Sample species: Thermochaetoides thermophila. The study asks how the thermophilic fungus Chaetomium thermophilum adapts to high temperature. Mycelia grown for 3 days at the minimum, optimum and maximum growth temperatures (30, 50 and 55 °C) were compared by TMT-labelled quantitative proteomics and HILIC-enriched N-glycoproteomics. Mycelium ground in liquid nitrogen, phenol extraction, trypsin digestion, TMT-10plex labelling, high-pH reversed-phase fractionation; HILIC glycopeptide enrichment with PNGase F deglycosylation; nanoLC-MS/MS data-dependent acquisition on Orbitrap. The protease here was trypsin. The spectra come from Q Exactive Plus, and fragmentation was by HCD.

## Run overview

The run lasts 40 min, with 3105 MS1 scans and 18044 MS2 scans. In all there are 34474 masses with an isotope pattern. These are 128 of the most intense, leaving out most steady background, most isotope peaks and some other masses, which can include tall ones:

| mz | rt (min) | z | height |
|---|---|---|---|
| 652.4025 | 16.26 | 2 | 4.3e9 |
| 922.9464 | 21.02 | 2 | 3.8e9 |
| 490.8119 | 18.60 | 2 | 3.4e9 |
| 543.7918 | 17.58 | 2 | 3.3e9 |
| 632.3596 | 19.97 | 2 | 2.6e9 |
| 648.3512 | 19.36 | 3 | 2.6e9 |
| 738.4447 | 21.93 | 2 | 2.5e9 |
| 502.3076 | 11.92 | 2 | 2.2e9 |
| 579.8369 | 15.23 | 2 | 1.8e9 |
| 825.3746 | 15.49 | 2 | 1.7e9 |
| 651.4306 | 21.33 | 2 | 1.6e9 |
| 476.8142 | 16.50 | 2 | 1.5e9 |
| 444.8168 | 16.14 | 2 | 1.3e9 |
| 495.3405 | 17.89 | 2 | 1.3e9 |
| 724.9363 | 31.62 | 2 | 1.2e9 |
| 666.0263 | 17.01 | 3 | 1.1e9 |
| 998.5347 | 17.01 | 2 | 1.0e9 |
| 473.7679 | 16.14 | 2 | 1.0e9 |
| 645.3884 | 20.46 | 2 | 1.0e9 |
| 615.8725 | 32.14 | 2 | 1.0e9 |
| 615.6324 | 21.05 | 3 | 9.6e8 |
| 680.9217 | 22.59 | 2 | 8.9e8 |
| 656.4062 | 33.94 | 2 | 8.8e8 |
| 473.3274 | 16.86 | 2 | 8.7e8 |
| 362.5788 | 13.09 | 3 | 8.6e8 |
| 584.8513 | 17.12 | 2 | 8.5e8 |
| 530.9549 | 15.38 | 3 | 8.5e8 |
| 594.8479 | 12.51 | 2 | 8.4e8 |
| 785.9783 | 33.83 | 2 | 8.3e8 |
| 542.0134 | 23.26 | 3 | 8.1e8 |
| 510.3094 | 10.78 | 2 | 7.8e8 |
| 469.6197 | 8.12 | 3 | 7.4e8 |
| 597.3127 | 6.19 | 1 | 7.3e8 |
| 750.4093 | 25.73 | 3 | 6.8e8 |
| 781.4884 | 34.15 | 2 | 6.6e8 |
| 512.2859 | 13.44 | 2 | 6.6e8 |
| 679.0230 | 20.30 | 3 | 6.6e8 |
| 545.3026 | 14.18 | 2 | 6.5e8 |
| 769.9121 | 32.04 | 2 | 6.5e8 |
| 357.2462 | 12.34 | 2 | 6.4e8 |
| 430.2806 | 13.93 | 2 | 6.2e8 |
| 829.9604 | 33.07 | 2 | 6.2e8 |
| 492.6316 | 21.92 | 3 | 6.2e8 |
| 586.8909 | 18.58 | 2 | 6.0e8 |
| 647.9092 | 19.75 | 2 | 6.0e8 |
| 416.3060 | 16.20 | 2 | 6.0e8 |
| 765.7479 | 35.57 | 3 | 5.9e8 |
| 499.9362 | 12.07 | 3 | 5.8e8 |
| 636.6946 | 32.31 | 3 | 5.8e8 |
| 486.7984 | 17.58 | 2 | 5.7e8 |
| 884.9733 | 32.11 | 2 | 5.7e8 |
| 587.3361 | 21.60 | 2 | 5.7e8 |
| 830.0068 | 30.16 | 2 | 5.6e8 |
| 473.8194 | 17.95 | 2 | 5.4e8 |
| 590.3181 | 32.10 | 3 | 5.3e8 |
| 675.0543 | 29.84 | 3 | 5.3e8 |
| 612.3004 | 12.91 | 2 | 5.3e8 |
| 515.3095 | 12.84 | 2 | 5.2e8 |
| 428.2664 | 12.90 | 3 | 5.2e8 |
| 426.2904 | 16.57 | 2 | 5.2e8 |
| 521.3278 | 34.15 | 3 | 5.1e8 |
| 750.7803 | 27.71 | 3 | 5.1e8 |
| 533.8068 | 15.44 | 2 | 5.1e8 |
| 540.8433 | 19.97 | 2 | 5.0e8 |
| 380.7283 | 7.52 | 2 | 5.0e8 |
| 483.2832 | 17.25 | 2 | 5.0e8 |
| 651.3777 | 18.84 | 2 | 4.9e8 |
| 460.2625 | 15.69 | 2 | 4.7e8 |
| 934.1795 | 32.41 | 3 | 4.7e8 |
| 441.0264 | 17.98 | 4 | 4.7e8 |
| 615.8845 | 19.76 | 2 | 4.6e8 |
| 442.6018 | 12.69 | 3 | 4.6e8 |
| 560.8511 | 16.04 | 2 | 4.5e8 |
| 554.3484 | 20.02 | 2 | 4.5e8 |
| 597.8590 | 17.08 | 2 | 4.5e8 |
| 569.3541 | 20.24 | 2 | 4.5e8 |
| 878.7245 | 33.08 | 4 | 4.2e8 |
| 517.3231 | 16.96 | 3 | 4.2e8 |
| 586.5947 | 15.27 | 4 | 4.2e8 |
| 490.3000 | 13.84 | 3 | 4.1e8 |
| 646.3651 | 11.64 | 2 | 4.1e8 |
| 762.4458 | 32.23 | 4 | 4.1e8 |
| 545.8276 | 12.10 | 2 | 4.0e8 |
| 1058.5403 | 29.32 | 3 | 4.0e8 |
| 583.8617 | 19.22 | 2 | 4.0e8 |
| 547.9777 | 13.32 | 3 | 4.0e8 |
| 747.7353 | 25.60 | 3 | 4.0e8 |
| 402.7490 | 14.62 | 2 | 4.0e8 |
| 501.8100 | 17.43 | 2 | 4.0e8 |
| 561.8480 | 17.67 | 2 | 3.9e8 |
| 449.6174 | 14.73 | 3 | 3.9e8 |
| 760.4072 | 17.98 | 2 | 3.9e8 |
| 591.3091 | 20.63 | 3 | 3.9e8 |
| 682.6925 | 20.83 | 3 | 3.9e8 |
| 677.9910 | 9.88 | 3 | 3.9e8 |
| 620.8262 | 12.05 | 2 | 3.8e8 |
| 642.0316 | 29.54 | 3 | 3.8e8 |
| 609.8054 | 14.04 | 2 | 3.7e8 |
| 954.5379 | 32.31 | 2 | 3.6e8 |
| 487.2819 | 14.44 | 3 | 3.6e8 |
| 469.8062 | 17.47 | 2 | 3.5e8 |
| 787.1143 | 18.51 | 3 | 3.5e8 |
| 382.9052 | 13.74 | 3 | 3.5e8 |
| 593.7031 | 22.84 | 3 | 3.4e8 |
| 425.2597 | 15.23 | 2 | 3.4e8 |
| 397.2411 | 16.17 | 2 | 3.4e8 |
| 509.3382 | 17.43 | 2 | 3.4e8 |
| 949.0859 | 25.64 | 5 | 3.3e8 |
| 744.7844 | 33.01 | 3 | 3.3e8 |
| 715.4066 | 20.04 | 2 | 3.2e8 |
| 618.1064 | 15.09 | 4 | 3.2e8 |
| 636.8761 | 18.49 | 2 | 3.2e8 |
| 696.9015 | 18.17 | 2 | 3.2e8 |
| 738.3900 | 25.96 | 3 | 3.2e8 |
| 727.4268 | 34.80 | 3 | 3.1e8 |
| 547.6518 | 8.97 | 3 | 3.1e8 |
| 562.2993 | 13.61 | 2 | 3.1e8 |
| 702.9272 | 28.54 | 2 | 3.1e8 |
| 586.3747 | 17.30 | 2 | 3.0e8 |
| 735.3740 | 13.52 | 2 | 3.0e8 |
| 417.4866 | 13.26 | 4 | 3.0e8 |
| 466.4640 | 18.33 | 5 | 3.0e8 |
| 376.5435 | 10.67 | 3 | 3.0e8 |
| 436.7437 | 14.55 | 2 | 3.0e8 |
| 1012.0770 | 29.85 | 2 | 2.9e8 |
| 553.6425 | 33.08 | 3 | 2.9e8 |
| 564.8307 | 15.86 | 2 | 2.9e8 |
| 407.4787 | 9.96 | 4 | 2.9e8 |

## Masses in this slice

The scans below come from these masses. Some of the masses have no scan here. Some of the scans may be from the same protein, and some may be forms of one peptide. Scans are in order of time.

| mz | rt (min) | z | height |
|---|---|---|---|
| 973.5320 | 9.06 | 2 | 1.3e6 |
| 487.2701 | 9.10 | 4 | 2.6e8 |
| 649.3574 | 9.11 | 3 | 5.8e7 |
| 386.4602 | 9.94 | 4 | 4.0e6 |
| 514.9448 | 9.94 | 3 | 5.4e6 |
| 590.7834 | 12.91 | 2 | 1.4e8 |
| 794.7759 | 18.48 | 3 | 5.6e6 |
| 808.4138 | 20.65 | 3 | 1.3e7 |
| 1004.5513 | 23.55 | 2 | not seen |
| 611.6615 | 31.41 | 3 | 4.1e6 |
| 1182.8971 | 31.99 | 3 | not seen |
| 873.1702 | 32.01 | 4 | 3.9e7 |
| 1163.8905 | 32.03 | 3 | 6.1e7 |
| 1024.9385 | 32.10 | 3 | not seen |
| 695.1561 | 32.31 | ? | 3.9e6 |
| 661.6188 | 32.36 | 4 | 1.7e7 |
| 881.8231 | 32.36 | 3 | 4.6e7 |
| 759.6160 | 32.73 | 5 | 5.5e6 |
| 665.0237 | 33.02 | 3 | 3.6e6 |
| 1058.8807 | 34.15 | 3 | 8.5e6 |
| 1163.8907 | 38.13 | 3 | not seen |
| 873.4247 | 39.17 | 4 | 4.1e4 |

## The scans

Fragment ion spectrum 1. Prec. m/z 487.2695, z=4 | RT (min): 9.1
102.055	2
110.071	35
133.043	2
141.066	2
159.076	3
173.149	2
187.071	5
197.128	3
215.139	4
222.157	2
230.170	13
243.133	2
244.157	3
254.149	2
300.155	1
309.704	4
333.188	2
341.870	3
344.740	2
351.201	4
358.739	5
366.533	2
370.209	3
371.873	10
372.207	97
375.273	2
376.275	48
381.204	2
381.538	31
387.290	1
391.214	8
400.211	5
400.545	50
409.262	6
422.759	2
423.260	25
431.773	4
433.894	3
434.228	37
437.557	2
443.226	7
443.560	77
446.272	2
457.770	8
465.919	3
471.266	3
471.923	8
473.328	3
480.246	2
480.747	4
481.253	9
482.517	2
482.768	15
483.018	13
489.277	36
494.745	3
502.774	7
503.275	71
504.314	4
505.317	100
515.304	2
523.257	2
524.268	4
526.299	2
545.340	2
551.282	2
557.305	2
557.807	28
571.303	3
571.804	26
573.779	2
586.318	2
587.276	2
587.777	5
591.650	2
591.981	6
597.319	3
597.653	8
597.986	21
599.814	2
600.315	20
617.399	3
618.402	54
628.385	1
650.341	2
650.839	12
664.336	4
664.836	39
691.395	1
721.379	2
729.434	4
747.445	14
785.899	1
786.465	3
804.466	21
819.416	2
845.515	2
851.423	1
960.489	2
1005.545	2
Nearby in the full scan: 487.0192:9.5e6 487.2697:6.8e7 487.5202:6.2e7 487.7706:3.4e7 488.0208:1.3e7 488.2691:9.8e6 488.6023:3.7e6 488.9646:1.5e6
Annotated peaks: 376.275 y1+ +K[TMT6plex]; 505.317 y2+ +E; 618.402 y3+ +I; 309.704 y3++; 747.445 y4+ +E; 804.466 y5+ +G; 471.266 y6++ +H; 551.282 y7++ +C[Carbamidomethyl]; 358.739 b2++ +[TMT6plex]-K[TMT6plex]E; 845.515 b3+ +E; 423.260 b3++; 1005.545 b4+ +C[Carbamidomethyl]; 503.275 b4++; 571.804 b5++ +H; 381.538 b5+++; 600.315 b6++ +G; 400.545 b6+++; 664.836 b7++ +E; 443.560 b7+++; 721.379 b8++ +I; 481.253 b8+++; 785.899 b9++ +E; 524.268 b9+++; 244.157 y2-H2O++; 729.434 y4-H2O+; 482.768 precursor-H2O++++; 483.018 precursor-NH3++++; 159.076 int. GE-CO; 187.071 int. GE; 215.139 int. EI-CO; 243.133 int. EI; 300.155 int. GEI; 102.055 imm. E; 110.071 imm. H; 133.043 imm. C(cam); 230.170 intact tag
Likeliest peptide: [TMT6plex]-K[TMT6plex]EEC[Carbamidomethyl]HGEIEK[TMT6plex]
Confidence: firm, 99%

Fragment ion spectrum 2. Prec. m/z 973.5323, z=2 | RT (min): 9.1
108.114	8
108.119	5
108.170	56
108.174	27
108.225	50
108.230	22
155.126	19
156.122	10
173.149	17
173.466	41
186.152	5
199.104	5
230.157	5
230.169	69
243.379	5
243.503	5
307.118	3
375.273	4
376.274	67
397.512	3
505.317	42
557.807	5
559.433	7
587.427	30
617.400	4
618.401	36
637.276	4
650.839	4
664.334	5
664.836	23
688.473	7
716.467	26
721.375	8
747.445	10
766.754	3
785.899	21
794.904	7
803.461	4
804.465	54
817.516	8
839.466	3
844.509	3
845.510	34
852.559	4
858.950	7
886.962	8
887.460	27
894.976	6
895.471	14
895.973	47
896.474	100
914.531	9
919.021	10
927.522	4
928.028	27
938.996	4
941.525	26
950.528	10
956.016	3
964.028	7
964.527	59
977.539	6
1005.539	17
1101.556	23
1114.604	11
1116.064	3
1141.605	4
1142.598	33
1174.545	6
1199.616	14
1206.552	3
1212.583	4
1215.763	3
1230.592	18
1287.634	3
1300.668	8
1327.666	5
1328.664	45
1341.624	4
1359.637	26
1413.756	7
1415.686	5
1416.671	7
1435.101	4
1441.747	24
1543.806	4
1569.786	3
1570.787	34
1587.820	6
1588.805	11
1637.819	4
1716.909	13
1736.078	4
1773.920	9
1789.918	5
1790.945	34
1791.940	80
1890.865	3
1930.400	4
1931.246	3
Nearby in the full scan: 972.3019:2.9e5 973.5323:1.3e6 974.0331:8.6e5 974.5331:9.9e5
The same neutral mass as scan 1, at another charge and at about the same time. The peaks in common include scan 1's b7++, b8++, b9++, y1+, y2+, y3+, y4+ and y5+.
Annotated peaks: 376.274 y1+ +K[TMT6plex]; 505.317 y2+ +E; 618.401 y3+ +I; 747.445 y4+ +E; 804.465 y5+ +G; 941.525 y6+ +H; 1101.556 y7+ +C[Carbamidomethyl]; 1230.592 y8+ +E; 1359.637 y9+ +E; 587.427 b1+ +[TMT6plex]-K[TMT6plex]; 716.467 b2+ +E; 845.510 b3+ +E; 1005.539 b4+ +C[Carbamidomethyl]; 1142.598 b5+ +H; 1199.616 b6+ +G; 1328.664 b7+ +E; 664.836 b7++; 1441.747 b8+ +I; 721.375 b8++; 1570.787 b9+ +E; 785.899 b9++; 1212.583 y8-H2O+; 1341.624 y9-H2O+; 559.433 a1+; 688.473 a2+; 817.516 a3+; 977.539 a4+; 1114.604 a5+; 1300.668 a7+; 1413.756 a8+; 964.527 precursor-H2O++; 230.169 intact tag
Likeliest peptide: [TMT6plex]-K[TMT6plex]EEC[Carbamidomethyl]HGEIEK[TMT6plex]
Confidence: firm, 99%

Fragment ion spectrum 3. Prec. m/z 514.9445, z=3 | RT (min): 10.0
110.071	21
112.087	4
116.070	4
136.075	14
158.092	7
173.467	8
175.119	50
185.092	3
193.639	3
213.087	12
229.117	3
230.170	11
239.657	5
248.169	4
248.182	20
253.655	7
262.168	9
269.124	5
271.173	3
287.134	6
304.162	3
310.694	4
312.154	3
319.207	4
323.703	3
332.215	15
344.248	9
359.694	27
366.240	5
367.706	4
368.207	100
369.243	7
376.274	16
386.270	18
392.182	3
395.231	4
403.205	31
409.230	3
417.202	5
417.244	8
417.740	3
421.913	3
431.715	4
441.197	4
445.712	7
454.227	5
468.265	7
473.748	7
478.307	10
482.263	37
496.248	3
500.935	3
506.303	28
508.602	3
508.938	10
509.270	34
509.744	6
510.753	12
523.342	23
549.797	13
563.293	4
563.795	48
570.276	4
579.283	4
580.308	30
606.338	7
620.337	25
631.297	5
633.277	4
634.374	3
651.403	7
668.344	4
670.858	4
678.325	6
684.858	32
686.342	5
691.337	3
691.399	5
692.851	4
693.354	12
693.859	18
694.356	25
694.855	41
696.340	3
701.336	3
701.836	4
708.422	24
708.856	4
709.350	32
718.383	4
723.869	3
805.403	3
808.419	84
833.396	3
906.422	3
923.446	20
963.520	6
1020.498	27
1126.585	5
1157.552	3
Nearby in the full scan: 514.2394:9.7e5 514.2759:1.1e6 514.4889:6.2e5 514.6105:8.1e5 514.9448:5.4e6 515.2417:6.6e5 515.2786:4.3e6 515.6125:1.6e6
Annotated peaks: 175.119 y1+ +R; 304.162 y2+ +E; 417.244 y3+ +I; 580.308 y4+ +Y; 709.350 y5+ +E; 808.419 y6+ +V; 923.446 y7+ +D; 1020.498 y8+ +P; 510.753 y8++; 1157.552 y9+ +H; 579.283 y9++; 386.270 b1+ +[TMT6plex]-R; 193.639 b1++; 262.168 b2++ +H; 310.694 b3++ +P; 368.207 b4++ +D; 417.740 b5++ +V; 963.520 b6+ +E; 482.263 b6++; 1126.585 b7+ +Y; 563.795 b7++; 620.337 b8++ +I; 684.858 b9++ +E; 158.092 y1-NH3+; 287.134 y2-NH3+; 691.337 y5-H2O+; 906.422 y7-NH3+; 570.276 y9-H2O++; 506.303 b2-NH3+; 253.655 b2-NH3++; 718.383 b4-NH3+; 359.694 b4-NH3++; 409.230 b5-NH3++; 473.748 b6-NH3++; 508.938 precursor-H2O+++; 509.270 precursor-NH3+++; 185.092 int. PD-CO; 213.087 int. PD; 229.117 int. VE; 312.154 int. PDV; 392.182 int. VEY; 441.197 int. PDVE; 110.071 imm. H; 112.087 imm. R-NH3; 136.075 imm. Y; 230.170 intact tag
Likeliest peptide: [TMT6plex]-RHPDVEYIER
Confidence: firm, 99%

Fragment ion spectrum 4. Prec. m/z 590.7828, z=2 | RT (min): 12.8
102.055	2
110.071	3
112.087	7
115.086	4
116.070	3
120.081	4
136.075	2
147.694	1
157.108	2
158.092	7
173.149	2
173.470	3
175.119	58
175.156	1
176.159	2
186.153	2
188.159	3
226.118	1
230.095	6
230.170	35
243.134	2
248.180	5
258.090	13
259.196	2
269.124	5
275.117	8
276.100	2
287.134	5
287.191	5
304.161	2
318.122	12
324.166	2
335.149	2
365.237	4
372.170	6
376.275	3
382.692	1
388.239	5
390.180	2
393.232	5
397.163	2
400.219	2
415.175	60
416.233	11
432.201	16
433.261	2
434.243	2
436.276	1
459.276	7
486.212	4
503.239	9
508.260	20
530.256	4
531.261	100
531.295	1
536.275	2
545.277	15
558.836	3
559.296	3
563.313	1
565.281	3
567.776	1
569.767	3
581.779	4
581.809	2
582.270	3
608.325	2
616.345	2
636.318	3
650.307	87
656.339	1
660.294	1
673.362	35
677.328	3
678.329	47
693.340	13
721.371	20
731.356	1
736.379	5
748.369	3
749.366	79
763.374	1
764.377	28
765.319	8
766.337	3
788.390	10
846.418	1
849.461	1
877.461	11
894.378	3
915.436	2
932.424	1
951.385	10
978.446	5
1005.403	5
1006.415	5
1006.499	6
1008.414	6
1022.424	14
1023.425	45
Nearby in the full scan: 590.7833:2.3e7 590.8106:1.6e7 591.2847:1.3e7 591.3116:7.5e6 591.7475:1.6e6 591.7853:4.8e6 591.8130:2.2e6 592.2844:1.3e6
Annotated peaks: 175.119 y1+ +R; 335.149 y2+ +C[Carbamidomethyl]; 432.201 y3+ +P; 503.239 y4+ +A; 650.307 y5+ +F; 894.378 y7+ +ED; 287.191 b1+ +[TMT6plex]-G; 416.233 b2+ +E; 531.261 b3+ +D; 678.329 b4+ +F; 749.366 b5+ +A; 846.418 b6+ +P; 157.108 y1-H2O+; 158.092 y1-NH3+; 318.122 y2-NH3+; 415.175 y3-NH3+; 486.212 y4-NH3+; 731.356 b5-H2O+; 259.196 a1+; 388.239 a2+; 721.371 a5+; 581.779 precursor-H2O++; 582.270 precursor-NH3++; 230.095 int. PC[Carbamidomethyl]-CO; 258.090 int. PC[Carbamidomethyl]; 102.055 imm. E; 112.087 imm. R-NH3; 120.081 imm. F; 230.170 intact tag
Likeliest peptide: [TMT6plex]-GEDFAPC[Carbamidomethyl]R
Confidence: firm, 99%
Likely also present: [TMT6plex]-YDGAGAIER, charge 2, m/z 590.81; its peaks: 304.161 y2+; 508.260 b2+; 565.281 b3+; 616.345 y6+; 636.318 b4+; 673.362 y7+; 693.340 b5+; 764.377 b6+; 788.390 y8+; 877.461 b7+; 1006.499 b8+

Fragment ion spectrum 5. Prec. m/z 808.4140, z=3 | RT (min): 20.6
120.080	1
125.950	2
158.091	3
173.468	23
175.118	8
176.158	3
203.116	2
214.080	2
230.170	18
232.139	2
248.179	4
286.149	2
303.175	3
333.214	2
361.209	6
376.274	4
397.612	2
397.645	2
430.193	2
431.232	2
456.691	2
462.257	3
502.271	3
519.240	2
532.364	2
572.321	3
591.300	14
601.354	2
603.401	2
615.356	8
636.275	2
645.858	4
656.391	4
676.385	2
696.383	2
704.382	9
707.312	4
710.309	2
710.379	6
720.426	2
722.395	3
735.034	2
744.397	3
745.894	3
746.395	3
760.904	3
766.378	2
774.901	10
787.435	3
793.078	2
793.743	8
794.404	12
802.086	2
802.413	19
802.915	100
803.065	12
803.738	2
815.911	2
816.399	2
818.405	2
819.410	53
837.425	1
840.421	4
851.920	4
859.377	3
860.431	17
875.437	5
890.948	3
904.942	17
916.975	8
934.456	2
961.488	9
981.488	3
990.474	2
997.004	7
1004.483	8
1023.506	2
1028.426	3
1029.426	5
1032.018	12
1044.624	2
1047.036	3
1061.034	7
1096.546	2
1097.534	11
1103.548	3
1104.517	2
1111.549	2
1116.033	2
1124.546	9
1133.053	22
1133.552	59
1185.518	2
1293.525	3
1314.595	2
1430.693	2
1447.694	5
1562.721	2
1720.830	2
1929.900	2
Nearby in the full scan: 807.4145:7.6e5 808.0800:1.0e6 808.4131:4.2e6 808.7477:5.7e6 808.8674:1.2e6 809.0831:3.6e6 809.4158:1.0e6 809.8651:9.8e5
Annotated peaks: 175.118 y1+ +R; 232.139 y2+ +G; 303.175 y3+ +A; 431.232 y4+ +Q; 502.271 y5+ +A; 615.356 y6+ +L; 744.397 y7+ +E; 875.437 y8+ +M; 1004.483 y9+ +E; 745.894 y11++ +K[TMT6plex]E; 802.915 y12++ +N; 860.431 y13++ +N[Deamidated]; 916.975 y14++ +I; 981.488 y15++ +E; 1032.018 y16++ +T; 361.209 b1+ +[TMT6plex]-M; 462.257 b2+ +T; 591.300 b3+ +E; 704.382 b4+ +I; 819.410 b5+ +N[Deamidated]; 645.858 b7++ +NK[TMT6plex]; 710.379 b8++ +E; 774.901 b9++ +E; 840.421 b10++ +M; 904.942 b11++ +E; 961.488 b12++ +L; 997.004 b13++ +A; 1061.034 b14++ +Q; 1096.546 b15++ +A; 158.091 y1-NH3+; 286.149 y3-NH3+; 794.404 y12-NH3++; 851.920 y13-NH3++; 1023.506 y16-NH3++; 333.214 a1+; 676.385 a4+; 802.413 precursor-H2O+++; 230.170 intact tag; 746.395 y11++ isotope
Likeliest peptide: [TMT6plex]-MTEIN[Deamidated]NK[TMT6plex]EEMELAQAGR
Confidence: firm, 99%

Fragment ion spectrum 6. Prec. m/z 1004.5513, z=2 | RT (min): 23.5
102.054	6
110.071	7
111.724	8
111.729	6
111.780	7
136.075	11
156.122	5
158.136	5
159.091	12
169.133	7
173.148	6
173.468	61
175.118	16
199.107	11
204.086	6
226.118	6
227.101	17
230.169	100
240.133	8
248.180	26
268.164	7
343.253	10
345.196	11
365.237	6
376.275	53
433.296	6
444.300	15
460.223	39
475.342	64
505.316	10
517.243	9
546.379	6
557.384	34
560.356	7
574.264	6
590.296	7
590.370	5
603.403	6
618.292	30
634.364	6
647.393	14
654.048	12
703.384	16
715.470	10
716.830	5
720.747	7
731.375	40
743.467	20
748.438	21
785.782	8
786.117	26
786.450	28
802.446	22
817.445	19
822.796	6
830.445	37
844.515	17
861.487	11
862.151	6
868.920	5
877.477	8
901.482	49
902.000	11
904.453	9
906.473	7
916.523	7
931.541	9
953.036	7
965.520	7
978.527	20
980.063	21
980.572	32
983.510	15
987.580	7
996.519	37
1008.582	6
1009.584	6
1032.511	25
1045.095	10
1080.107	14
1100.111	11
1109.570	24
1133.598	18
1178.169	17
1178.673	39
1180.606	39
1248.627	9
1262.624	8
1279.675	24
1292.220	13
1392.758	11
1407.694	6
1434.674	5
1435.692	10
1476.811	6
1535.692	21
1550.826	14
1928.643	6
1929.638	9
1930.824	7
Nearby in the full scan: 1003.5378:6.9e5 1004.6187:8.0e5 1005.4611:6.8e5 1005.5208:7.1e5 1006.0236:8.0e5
Annotated peaks: none made
Likeliest peptide: unassigned

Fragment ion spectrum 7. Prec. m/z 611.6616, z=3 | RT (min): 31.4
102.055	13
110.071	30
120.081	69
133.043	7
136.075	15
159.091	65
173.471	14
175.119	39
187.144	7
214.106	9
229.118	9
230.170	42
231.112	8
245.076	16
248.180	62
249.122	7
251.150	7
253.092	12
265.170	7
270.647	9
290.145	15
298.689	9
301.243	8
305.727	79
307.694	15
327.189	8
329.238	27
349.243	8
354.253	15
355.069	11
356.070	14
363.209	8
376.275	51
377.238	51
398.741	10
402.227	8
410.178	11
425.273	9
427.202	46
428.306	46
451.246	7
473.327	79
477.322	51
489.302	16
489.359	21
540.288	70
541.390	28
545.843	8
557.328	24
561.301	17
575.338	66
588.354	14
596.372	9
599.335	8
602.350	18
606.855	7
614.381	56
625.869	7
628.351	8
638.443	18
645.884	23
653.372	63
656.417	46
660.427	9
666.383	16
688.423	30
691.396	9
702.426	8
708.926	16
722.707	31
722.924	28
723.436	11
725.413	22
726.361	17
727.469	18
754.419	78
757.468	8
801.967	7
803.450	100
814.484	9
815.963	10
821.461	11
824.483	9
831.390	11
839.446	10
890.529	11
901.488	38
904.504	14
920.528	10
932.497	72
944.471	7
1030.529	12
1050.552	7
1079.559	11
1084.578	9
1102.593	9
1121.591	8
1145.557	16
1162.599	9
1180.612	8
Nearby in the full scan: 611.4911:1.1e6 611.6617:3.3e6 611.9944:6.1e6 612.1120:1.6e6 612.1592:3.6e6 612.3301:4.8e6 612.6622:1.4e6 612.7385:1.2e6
Annotated peaks: 175.119 y1+ +R; 290.145 y2+ +D; 427.202 y3+ +H; 214.106 y3++; 540.288 y4+ +L; 270.647 y4++; 653.372 y5+ +L; 327.189 y5++; 754.419 y6+ +T; 901.488 y7+ +F; 451.246 y7++; 1030.529 y8+ +E; 1145.557 y9+ +D; 377.238 b1+ +[TMT6plex]-F; 575.338 b3+ +PT; 688.423 b4+ +L; 803.450 b5+ +D; 932.497 b6+ +E; 1079.559 b7+ +F; 1180.612 b8+ +T; 410.178 y3-NH3+; 557.328 b3-H2O+; 1162.599 b8-H2O+; 349.243 a1+; 660.427 a4+; 102.055 imm. E; 110.071 imm. H; 120.081 imm. F; 230.170 intact tag
Likeliest peptide: [TMT6plex]-FPTLDEFTLLHDR
Confidence: firm, 99%

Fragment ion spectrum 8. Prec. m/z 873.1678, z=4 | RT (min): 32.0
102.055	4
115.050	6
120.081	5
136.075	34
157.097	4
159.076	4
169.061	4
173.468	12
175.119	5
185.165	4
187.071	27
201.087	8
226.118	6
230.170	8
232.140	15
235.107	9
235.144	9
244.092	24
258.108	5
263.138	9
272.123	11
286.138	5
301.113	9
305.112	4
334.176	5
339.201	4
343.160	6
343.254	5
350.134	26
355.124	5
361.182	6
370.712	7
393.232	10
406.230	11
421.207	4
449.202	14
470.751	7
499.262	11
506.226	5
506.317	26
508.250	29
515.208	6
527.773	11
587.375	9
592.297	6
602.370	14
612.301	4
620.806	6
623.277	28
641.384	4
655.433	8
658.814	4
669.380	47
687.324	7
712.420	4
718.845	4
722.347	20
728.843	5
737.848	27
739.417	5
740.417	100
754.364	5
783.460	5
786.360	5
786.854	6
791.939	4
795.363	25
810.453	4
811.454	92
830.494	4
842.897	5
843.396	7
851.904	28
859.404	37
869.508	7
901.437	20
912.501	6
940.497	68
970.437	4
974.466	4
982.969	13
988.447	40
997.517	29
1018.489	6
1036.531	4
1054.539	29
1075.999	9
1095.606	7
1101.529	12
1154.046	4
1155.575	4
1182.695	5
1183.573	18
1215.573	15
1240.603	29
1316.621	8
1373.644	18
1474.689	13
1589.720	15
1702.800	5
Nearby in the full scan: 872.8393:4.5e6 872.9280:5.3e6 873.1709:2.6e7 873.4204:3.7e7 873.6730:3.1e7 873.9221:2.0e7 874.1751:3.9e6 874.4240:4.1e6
Annotated peaks: 175.119 y1+ +R; 232.140 y2+ +G; 361.182 y3+ +E; 508.250 y4+ +F; 623.277 y5+ +D; 722.347 y6+ +V; 859.404 y7+ +H; 988.447 y8+ +E; 1101.529 y9+ +I; 1215.573 y10+ +N; 1316.621 y11+ +T; 658.814 y11++; 1373.644 y12+ +G; 687.324 y12++; 1474.689 y13+ +T; 737.848 y13++; 1589.720 y14+ +D; 795.363 y14++; 1702.800 y15+ +I; 851.904 y15++; 901.437 y16++ +V; 982.969 y17++ +Y; 1018.489 y18++ +A; 1075.999 y19++ +D; 1154.046 y21++ +GV; 393.232 b1+ +[TMT6plex]-Y; 506.317 b2+ +L; 669.380 b3+ +Y; 740.417 b4+ +A; 811.454 b5+ +A; 940.497 b6+ +E; 997.517 b7+ +G; 1054.539 b8+ +G; 1183.573 b9+ +E; 1240.603 b10+ +G; 970.437 y8-H2O+; 728.843 y13-H2O++; 786.360 y14-H2O++; 786.854 y14-NH3++; 842.897 y15-H2O++; 843.396 y15-NH3++; 1036.531 b8-H2O+; 641.384 a3+; 712.420 a4+; 783.460 a5+; 912.501 a6+; 115.050 int. GG; 157.097 int. GV; 159.076 int. TG; 169.061 int. EG-H2O; 187.071 int. EG; 201.087 int. AE; 235.107 int. YA; 235.144 int. YV-CO; 244.092 int. EGG; 258.108 int. AEG; 263.138 int. YV; 272.123 int. AAE; 286.138 int. EGV; 301.113 int. GGEG; 334.176 int. AYV; 343.160 int. GEGV; 350.134 int. DAY; 449.202 int. VDAY; 102.055 imm. E; 120.081 imm. F; 136.075 imm. Y; 230.170 intact tag
Likeliest peptide: [TMT6plex]-YLYAAEGGEGVDAYVIDTGTNIEHVDFEGR
Confidence: firm, 99%

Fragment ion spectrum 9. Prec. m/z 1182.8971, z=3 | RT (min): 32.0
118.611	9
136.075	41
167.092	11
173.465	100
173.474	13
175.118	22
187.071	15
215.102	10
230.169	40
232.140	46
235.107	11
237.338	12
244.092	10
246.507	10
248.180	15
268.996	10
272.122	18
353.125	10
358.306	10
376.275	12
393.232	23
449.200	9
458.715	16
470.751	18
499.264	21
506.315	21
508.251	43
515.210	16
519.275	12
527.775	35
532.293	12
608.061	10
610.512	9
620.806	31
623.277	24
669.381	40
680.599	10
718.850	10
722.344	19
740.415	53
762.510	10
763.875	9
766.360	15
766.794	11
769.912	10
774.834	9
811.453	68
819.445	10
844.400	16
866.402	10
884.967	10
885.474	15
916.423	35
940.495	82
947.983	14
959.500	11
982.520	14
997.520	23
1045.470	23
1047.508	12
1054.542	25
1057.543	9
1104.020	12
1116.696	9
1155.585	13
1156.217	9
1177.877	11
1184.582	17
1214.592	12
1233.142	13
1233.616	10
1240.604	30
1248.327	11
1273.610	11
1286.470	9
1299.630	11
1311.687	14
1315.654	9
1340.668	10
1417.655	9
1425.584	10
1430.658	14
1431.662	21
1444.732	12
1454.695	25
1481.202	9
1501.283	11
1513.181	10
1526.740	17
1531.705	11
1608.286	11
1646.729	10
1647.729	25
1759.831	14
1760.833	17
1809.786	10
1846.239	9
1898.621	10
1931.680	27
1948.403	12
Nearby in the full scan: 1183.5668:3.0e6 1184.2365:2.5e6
Against scan 8, the neutral mass is about 57.03 Da heavier. The peaks in common include scan 8's b7+, b8+, b10+, y1+, y2+, y4+, y5+ and y6+. Moved by the same mass, divided by the ion's charge: that scan's y7+ to 916.423, y8+ to 1045.470, y12+ to 1430.658, y13+ to 1531.705, y13++ to 766.360.
Annotated peaks: 175.118 y1+ +R; 232.140 y2+ +G; 508.251 y4+ +FE; 623.277 y5+ +D; 722.344 y6+ +V; 916.423 y7+ +H[Carbamidomethyl]; 458.715 y7++; 1045.470 y8+ +E; 1430.658 y12+; 1531.705 y13+ +T; 766.360 y13++; 1646.729 y14+ +D; 1759.831 y15+ +I; 393.232 b1+ +[TMT6plex]-Y; 506.315 b2+ +L; 669.381 b3+ +Y; 740.415 b4+ +A; 811.453 b5+ +A; 940.495 b6+ +E; 997.520 b7+ +G; 1054.542 b8+ +G; 1240.604 b10+ +EG; 1454.695 b12+ +VD; 187.071 int. EG; 215.102 int. VD; 235.107 int. YA; 244.092 int. EGG; 272.122 int. AAE; 449.200 int. VDAY; 136.075 imm. Y; 230.169 intact tag; 1431.662 y12+ isotope; 1760.833 y15+ isotope
Likeliest peptide: [TMT6plex]-YLYAAEGGEGVDAYVIDTGTNIEH[Carbamidomethyl]VDFEGR
Confidence: good, 90%

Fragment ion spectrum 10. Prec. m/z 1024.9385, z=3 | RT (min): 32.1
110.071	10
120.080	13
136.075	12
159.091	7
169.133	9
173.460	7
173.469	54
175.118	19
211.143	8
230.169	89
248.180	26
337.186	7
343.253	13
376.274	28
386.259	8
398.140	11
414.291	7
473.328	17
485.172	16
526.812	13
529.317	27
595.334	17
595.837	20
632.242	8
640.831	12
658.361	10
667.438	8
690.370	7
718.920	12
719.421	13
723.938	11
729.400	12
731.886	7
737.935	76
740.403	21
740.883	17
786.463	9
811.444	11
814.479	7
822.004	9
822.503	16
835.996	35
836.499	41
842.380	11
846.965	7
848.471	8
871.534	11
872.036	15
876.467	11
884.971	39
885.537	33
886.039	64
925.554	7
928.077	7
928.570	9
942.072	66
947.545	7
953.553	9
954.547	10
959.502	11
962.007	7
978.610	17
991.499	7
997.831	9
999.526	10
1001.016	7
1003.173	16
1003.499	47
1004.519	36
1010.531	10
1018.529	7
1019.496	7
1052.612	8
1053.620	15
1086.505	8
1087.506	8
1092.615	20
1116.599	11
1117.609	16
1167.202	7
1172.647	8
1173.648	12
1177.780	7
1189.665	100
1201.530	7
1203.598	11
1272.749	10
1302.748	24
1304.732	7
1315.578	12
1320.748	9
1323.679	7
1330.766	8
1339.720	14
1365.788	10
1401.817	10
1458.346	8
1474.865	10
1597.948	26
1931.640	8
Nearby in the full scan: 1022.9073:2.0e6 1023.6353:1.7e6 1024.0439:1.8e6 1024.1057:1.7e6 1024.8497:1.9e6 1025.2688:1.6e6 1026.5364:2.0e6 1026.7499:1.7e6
Annotated peaks: 175.118 y1+ +R; 740.403 y7+; 811.444 y8+ +A; 1092.615 y11+ +PAL; 1189.665 y12+ +P; 595.334 y12++; 1302.748 y13+ +L; 1401.817 y14+ +V; 1597.948 y16+ +PV; 343.253 b1+ +[TMT6plex]-L; 414.291 b2+ +A; 529.317 b3+ +D; 658.361 b4+ +E; 729.400 b5+ +A; 876.467 b6+ +F; 1004.519 b7+ +Q; 1117.609 b8+ +I; 1474.865 b9+ +K[TMT6plex]; 737.935 b9++; 786.463 b10++ +P; 835.996 b11++ +V; 885.537 b12++ +V; 942.072 b13++ +L; 1172.647 y12-NH3+; 1320.748 y23-H2O++; 848.471 a6+; 337.186 int. APAP; 120.080 imm. F; 230.169 intact tag; 595.837 y12++ isotope; 836.499 b11++ isotope; 886.039 b12++ isotope; 1173.648 y12-NH3+ isotope
Likeliest peptide: [TMT6plex]-LADEAFQIK[TMT6plex]PVVLPPALAPAPVSNR via the M+1 peak
Confidence: firm, 99%

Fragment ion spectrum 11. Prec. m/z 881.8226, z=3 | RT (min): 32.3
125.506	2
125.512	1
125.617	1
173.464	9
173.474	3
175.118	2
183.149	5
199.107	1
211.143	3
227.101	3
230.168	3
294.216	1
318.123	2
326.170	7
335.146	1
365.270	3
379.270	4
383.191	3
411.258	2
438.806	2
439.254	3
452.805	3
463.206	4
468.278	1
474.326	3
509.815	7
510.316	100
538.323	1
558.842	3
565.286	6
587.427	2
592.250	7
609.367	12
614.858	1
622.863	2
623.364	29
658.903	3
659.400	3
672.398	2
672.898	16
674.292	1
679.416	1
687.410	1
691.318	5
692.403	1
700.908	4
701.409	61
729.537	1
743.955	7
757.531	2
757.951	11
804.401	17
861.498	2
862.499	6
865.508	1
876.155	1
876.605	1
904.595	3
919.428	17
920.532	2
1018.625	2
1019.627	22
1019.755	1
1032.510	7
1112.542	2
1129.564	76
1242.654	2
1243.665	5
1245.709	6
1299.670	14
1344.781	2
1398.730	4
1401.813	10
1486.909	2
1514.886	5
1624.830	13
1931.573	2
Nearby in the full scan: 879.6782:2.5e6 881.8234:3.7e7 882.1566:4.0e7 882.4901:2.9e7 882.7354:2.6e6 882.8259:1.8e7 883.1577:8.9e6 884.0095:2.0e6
Annotated peaks: 175.118 y1+ +R; 335.146 y2+ +C[Carbamidomethyl]; 463.206 y3+ +Q; 592.250 y4+ +E; 691.318 y5+ +V; 804.401 y6+ +L; 919.428 y7+ +D; 1032.510 y8+ +L; 1129.564 y9+ +P; 565.286 y9++; 1242.654 y10+ +I; 1299.670 y11+ +G; 1398.730 y12+ +V; 1624.830 y14+ +PE; 587.427 b1+ +[TMT6plex]-K[TMT6plex]; 294.216 b1++; 757.531 b3+ +GL; 379.270 b3++; 904.595 b4+ +F; 452.805 b4++; 1019.627 b5+ +D; 510.316 b5++; 558.842 b6++ +P; 623.364 b7++ +E; 1344.781 b8+ +V; 672.898 b8++; 1401.813 b9+ +G; 701.409 b9++; 1514.886 b10+ +I; 757.951 b10++; 920.532 b13++ +PLD; 318.123 y2-NH3+; 674.292 y5-NH3+; 1112.542 y9-NH3+; 692.403 b9-H2O++; 729.537 a3+; 876.605 a4+; 1486.909 a10+; 876.155 precursor-NH3+++; 183.149 int. IP-CO; 199.107 int. PE-CO; 211.143 int. IP; 227.101 int. PE; 326.170 int. PEV; 383.191 int. PEVG; 439.254 int. IPLD; 538.323 int. PLDLV; 230.168 intact tag
Likeliest peptide: [TMT6plex]-K[TMT6plex]GLFDPEVGIPLDLVEQC[Carbamidomethyl]R
Confidence: firm, 99%

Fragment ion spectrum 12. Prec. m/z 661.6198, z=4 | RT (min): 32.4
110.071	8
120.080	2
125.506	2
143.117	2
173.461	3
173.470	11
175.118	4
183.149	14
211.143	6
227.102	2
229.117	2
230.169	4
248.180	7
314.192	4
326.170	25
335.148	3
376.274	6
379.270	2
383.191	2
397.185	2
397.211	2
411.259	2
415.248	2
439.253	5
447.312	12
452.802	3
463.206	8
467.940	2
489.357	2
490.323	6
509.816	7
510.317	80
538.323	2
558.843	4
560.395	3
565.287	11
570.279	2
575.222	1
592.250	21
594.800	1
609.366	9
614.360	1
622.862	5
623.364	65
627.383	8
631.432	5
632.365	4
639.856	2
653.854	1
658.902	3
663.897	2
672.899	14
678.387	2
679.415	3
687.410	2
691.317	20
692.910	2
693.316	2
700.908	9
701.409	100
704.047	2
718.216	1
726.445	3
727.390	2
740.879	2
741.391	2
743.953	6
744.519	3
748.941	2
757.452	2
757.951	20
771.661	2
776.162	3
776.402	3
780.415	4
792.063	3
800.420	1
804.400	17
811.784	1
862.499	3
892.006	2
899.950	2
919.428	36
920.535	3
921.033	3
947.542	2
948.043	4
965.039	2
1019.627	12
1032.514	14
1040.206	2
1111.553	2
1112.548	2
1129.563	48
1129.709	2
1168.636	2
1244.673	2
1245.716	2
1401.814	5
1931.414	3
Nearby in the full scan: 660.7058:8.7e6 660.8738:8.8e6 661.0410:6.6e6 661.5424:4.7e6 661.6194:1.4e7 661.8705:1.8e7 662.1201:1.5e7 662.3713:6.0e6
Same neutral mass as scan 11, at another charge and at about the same time. Shared peaks include scan 11's y3+, y4+, y5+, y6+, y7+, y8+, y9+ and y9++.
Annotated peaks: 175.118 y1+ +R; 335.148 y2+ +C[Carbamidomethyl]; 463.206 y3+ +Q; 592.250 y4+ +E; 691.317 y5+ +V; 804.400 y6+ +L; 919.428 y7+ +D; 1032.514 y8+ +L; 1129.563 y9+ +P; 565.287 y9++; 379.270 b3++ +[TMT6plex]-K[TMT6plex]GL; 452.802 b4++ +F; 1019.627 b5+ +D; 510.317 b5++; 558.843 b6++ +P; 1245.716 b7+ +E; 623.364 b7++; 672.899 b8++ +V; 1401.814 b9+ +G; 701.409 b9++; 757.951 b10++ +I; 920.535 b13++ +PLD; 575.222 y4-NH3+; 1111.553 y9-H2O+; 1112.548 y9-NH3+; 614.360 b7-H2O++; 663.897 b8-H2O++; 748.941 b10-H2O++; 183.149 int. IP-CO; 211.143 int. IP; 227.102 int. PE; 229.117 int. EV; 326.170 int. PEV; 383.191 int. PEVG; 439.253 int. IPLD; 538.323 int. PLDLV; 120.080 imm. F; 230.169 intact tag; 921.033 b13++ isotope
Likeliest peptide: [TMT6plex]-K[TMT6plex]GLFDPEVGIPLDLVEQC[Carbamidomethyl]R
Confidence: firm, 99%

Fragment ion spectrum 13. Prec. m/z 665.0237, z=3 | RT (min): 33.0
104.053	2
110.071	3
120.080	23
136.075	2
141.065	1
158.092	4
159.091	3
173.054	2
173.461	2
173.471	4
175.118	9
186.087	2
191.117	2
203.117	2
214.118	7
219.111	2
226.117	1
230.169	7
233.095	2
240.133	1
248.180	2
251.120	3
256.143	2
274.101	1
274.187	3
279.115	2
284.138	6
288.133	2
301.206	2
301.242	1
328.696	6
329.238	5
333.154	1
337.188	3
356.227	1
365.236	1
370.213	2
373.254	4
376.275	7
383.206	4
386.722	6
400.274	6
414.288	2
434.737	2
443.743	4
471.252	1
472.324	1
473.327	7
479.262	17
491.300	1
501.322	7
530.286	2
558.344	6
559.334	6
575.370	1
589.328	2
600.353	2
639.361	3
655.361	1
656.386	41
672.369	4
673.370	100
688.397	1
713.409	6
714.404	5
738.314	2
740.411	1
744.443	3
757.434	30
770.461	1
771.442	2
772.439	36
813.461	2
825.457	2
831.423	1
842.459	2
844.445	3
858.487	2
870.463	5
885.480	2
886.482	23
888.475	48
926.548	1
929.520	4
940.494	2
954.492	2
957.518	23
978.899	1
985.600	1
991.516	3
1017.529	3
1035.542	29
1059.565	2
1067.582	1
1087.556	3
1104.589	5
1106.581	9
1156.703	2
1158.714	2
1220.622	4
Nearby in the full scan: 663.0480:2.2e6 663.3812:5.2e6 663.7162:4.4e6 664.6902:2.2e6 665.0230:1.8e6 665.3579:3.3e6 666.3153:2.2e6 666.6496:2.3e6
Annotated peaks: 175.118 y1+ +R; 274.187 y2+ +V; 373.254 y3+ +V; 559.334 y4+ +W; 656.386 y5+ +P; 328.696 y5++; 757.434 y6+ +T; 888.475 y7+ +M; 1035.542 y8+ +F; 1106.581 y9+ +A; 1220.622 y10+ +N; 329.238 b1+ +[TMT6plex]-V; 400.274 b2+ +A; 501.322 b3+ +T; 558.344 b4+ +G; 673.370 b5+ +D; 772.439 b6+ +V; 886.482 b7+ +N; 957.518 b8+ +A; 1104.589 b9+ +F; 158.092 y1-NH3+; 356.227 y3-NH3+; 639.361 y5-NH3+; 740.411 y6-NH3+; 370.213 y6-H2O++; 870.463 y7-H2O+; 1017.529 y8-H2O+; 655.361 b5-H2O+; 940.494 b8-NH3+; 1087.556 b9-NH3+; 301.242 a1+; 473.327 a3+; 744.443 a6+; 858.487 a7+; 929.520 a8+; 173.054 int. GD; 186.087 int. NA; 191.117 int. AF-CO; 214.118 int. VN; 219.111 int. AF; 233.095 int. MT; 251.120 int. FM-CO; 256.143 int. PW-CO; 274.101 int. TGD; 279.115 int. FM; 284.138 int. PW; 333.154 int. NAF; 383.206 int. PWV; 104.053 imm. M; 120.080 imm. F; 159.091 imm. W; 230.169 intact tag
Likeliest peptide: [TMT6plex]-VATGDVNAFMTPWVVR via the M+1 peak
Confidence: firm, 99%

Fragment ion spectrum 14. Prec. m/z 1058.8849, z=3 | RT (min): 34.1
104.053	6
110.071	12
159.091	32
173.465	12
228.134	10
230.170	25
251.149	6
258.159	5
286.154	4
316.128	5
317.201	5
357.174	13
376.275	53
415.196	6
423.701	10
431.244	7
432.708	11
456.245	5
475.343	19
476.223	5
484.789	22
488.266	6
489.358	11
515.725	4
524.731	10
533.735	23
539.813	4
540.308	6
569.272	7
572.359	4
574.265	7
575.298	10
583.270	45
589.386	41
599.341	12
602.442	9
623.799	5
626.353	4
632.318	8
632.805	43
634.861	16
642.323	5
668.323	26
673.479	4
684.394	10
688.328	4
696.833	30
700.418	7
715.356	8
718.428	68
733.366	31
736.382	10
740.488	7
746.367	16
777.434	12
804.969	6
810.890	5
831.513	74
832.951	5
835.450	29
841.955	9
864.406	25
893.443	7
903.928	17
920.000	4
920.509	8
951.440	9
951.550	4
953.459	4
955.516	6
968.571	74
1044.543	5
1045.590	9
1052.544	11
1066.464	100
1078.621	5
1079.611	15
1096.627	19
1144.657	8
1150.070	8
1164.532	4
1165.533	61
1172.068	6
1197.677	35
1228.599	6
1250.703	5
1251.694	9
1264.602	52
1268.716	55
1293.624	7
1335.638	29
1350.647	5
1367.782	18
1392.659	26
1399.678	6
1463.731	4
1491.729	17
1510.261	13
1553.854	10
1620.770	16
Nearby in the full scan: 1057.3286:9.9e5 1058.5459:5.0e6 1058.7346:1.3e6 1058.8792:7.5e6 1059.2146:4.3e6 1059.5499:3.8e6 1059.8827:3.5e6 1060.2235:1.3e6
Annotated peaks: 376.275 y1+ +K[TMT6plex]; 475.343 y2+ +V; 589.386 y3+ +N; 718.428 y4+ +E; 831.513 y5+ +L; 968.571 y6+ +H; 484.789 y6++; 1096.627 y7+ +Q; 1197.677 y8+ +T; 599.341 y8++; 1268.716 y9+ +A; 634.861 y9++; 1367.782 y10+ +V; 684.394 y10++; 1553.854 y11+ +W; 777.434 y11++; 841.955 y12++ +E; 920.000 y14++ +GV; 955.516 y15++ +A; 317.201 b1+ +[TMT6plex]-S; 431.244 b2+ +N; 488.266 b3+ +G; 575.298 b4+ +S; 632.318 b5+ +G; 733.366 b6+ +T; 864.406 b7+ +M; 951.440 b8+ +S; 1066.464 b9+ +D; 1165.533 b10+ +V; 1264.602 b11+ +V; 1335.638 b12+ +A; 1392.659 b13+ +G; 1491.729 b14+ +V; 1620.770 b15+ +E; 1172.068 b21++; 1228.599 b22++ +L; 1399.678 b25++ +ENV; 572.359 y3-NH3+; 700.418 y4-H2O+; 951.550 y6-NH3+; 1078.621 y7-H2O+; 1079.611 y7-NH3+; 539.813 y7-H2O++; 540.308 y7-NH3++; 1250.703 y9-H2O+; 1251.694 y9-NH3+; 626.353 y9-NH3++; 832.951 y12-H2O++; 1045.590 y17-H2O++; 715.356 b6-H2O+; 1463.731 a14+; 1052.544 precursor-H2O+++; 228.134 int. VAG; 251.149 int. HL; 258.159 int. WV-CO; 286.154 int. WV; 316.128 int. EW; 357.174 int. LEN; 415.196 int. VEW; 456.245 int. LENV; 104.053 imm. M; 110.071 imm. H; 159.091 imm. W; 230.170 intact tag; 920.509 y14++ isotope
Likeliest peptide: [TMT6plex]-SNGSGTMSDVVAGVEWVATQHLENVK[TMT6plex] via the M+1 peak
Confidence: firm, 99%

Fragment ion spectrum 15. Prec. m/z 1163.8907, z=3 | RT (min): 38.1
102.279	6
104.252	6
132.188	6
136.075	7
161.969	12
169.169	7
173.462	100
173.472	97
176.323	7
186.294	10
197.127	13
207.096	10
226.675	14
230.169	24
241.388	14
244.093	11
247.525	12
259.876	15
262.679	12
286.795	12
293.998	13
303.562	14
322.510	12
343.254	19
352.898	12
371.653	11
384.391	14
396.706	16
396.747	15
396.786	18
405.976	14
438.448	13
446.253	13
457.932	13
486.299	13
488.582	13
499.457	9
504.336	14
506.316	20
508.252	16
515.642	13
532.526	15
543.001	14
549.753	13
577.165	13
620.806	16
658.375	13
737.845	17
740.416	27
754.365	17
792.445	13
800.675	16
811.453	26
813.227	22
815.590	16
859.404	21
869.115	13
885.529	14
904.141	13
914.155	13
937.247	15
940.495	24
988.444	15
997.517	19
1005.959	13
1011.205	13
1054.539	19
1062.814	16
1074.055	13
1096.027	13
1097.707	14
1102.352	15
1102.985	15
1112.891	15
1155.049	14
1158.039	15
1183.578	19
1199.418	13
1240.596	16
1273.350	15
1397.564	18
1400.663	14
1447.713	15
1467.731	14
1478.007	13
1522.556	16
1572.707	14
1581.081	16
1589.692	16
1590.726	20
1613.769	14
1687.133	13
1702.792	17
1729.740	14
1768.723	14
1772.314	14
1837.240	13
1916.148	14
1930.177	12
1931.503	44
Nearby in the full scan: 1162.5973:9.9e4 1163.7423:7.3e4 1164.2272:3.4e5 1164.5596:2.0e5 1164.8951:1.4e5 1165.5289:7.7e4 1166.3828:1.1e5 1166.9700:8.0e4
Same neutral mass as scan 8, in a different charge state, but 6 min later. The peaks in common include that scan's b8+, b9+, b10+, y4+, y7+, y8+, y13++ and y15+.
Annotated peaks: 508.252 y4+; 859.404 y7+ +HVD; 988.444 y8+ +E; 737.845 y13++; 1702.792 y15+ +ID; 506.316 b2+ +[TMT6plex]-YL; 740.416 b4+ +YA; 811.453 b5+ +A; 940.495 b6+ +E; 997.517 b7+ +G; 1054.539 b8+ +G; 1183.578 b9+ +E; 1240.596 b10+ +G; 136.075 imm. Y; 230.169 intact tag
Likeliest peptide: [TMT6plex]-YLYAAEGGEGVDAYVIDTGTNIEHVDFEGR
Confidence: good, 90%

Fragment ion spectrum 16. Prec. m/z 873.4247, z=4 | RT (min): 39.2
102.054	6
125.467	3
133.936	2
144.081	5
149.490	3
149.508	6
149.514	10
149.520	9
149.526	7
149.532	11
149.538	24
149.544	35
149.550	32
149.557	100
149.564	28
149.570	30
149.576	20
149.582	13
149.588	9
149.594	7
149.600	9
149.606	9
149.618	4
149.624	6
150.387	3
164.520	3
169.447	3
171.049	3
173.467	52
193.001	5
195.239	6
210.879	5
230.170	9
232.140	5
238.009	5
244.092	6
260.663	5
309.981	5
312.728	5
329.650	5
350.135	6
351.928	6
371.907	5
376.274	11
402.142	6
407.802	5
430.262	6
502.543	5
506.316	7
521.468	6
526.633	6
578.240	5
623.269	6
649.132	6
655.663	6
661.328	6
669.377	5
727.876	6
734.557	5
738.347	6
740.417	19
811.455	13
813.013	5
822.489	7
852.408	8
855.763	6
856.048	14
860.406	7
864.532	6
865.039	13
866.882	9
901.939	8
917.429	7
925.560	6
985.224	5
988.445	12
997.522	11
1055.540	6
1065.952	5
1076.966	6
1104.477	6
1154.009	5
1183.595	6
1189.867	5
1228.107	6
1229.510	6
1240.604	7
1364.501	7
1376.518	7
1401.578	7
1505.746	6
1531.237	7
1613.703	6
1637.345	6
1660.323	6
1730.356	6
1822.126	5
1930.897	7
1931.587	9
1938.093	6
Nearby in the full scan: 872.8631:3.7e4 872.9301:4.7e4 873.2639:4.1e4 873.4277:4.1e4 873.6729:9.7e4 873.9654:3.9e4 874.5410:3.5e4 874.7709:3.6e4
Annotated peaks: 232.140 y2+ +GR; 623.269 y5+ +DFE; 988.445 y8+ +EHV; 917.429 y26+++; 506.316 b2+ +[TMT6plex]-YL; 669.377 b3+ +Y; 740.417 b4+ +A; 811.455 b5+ +A; 997.522 b7+ +EG; 1183.595 b9+ +GE; 1240.604 b10+ +G; 102.054 imm. E; 230.170 intact tag
Likeliest peptide: [TMT6plex]-YLYAAEGGEGVDAYVIDTGTNIEHVDFEGR via the M+1 peak
Confidence: tentative, 40%
Lower-ranked matches: [TMT6plex]-YLYAAEGGEGVDAYVIDTGTN[Deamidated]IEHVDFEGR, speculative, 35%; something else, speculative, 25%
Either deamidation, or the instrument picked a heavier isotope.

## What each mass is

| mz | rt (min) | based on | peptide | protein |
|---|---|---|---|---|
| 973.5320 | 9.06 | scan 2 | [TMT6plex]-K[TMT6plex]EEC[Carbamidomethyl]HGEIEK[TMT6plex] | Serine-type endopeptidase-like protein (G0RZZ4) |
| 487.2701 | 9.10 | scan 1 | [TMT6plex]-K[TMT6plex]EEC[Carbamidomethyl]HGEIEK[TMT6plex] | Serine-type endopeptidase-like protein (G0RZZ4) |
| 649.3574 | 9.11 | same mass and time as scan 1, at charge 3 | [TMT6plex]-K[TMT6plex]EEC[Carbamidomethyl]HGEIEK[TMT6plex] | Serine-type endopeptidase-like protein (G0RZZ4) |
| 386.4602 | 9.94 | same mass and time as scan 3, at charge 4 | [TMT6plex]-RHPDVEYIER | Serine-type endopeptidase-like protein (G0RZZ4) |
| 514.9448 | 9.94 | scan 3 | [TMT6plex]-RHPDVEYIER | Serine-type endopeptidase-like protein (G0RZZ4) |
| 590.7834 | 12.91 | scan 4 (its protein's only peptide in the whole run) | [TMT6plex]-GEDFAPC[Carbamidomethyl]R | Cytochrome c oxidase subunit (G0RZE0) (rests on one peptide) |
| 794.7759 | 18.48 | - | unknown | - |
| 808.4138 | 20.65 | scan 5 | [TMT6plex]-MTEIN[Deamidated]NK[TMT6plex]EEMELAQAGR | AB hydrolase-1 domain-containing protein (G0S5L4) |
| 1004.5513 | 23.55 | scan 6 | unknown | - |
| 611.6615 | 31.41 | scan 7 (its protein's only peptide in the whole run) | [TMT6plex]-FPTLDEFTLLHDR | non-specific serine/threonine protein kinase (G0S5N5) (rests on one peptide) |
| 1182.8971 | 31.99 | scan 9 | [TMT6plex]-YLYAAEGGEGVDAYVIDTGTNIEH[Carbamidomethyl]VDFEGR | Serine-type endopeptidase-like protein (G0RZZ4) |
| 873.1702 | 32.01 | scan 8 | [TMT6plex]-YLYAAEGGEGVDAYVIDTGTNIEHVDFEGR | Serine-type endopeptidase-like protein (G0RZZ4) |
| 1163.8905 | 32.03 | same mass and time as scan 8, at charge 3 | [TMT6plex]-YLYAAEGGEGVDAYVIDTGTNIEHVDFEGR | Serine-type endopeptidase-like protein (G0RZZ4) |
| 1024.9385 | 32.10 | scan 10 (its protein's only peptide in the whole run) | [TMT6plex]-LADEAFQIK[TMT6plex]PVVLPPALAPAPVSNR via the M+1 peak | non-specific serine/threonine protein kinase (G0S5N5) (rests on one peptide) |
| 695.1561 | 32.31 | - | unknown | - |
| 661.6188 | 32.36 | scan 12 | [TMT6plex]-K[TMT6plex]GLFDPEVGIPLDLVEQC[Carbamidomethyl]R | AB hydrolase-1 domain-containing protein (G0S5L4) |
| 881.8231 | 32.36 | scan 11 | [TMT6plex]-K[TMT6plex]GLFDPEVGIPLDLVEQC[Carbamidomethyl]R | AB hydrolase-1 domain-containing protein (G0S5L4) |
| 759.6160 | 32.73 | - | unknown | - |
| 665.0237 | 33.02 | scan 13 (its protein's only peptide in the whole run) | [TMT6plex]-VATGDVNAFMTPWVVR via the M+1 peak | Protein arginine N-methyltransferase (G0RY83) (rests on one peptide) |
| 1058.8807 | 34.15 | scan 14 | [TMT6plex]-SNGSGTMSDVVAGVEWVATQHLENVK[TMT6plex] via the M+1 peak | Serine-type endopeptidase-like protein (G0RZZ4) |
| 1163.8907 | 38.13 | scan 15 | [TMT6plex]-YLYAAEGGEGVDAYVIDTGTNIEHVDFEGR | Serine-type endopeptidase-like protein (G0RZZ4) |
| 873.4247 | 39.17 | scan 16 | [TMT6plex]-YLYAAEGGEGVDAYVIDTGTNIEHVDFEGR via the M+1 peak (only a guess) | Serine-type endopeptidase-like protein (G0RZZ4), if the peptide is right |

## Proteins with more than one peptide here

- Scans 1, 2, 3, 8, 9, 14 and 15: 4 peptides of Serine-type endopeptidase-like protein (CTHT_0008160, G0RZZ4, Chaetomium thermophilum). These scans cover residues 121-130, 143-152, 175-204 and 252-277 of its 532 residues. Scan 16 may belong here too.
- Scans 5, 11 and 12: 2 peptides of AB hydrolase-1 domain-containing protein (CTHT_0024670, G0S5L4, Chaetomium thermophilum). These scans cover residues 285-303 and 338-354 of its 428 residues.
- Scans 7 and 10: 2 peptides of non-specific serine/threonine protein kinase (CTHT_0024900, G0S5N5, Chaetomium thermophilum). These scans cover residues 419-431 and 468-492 of its 1102 residues.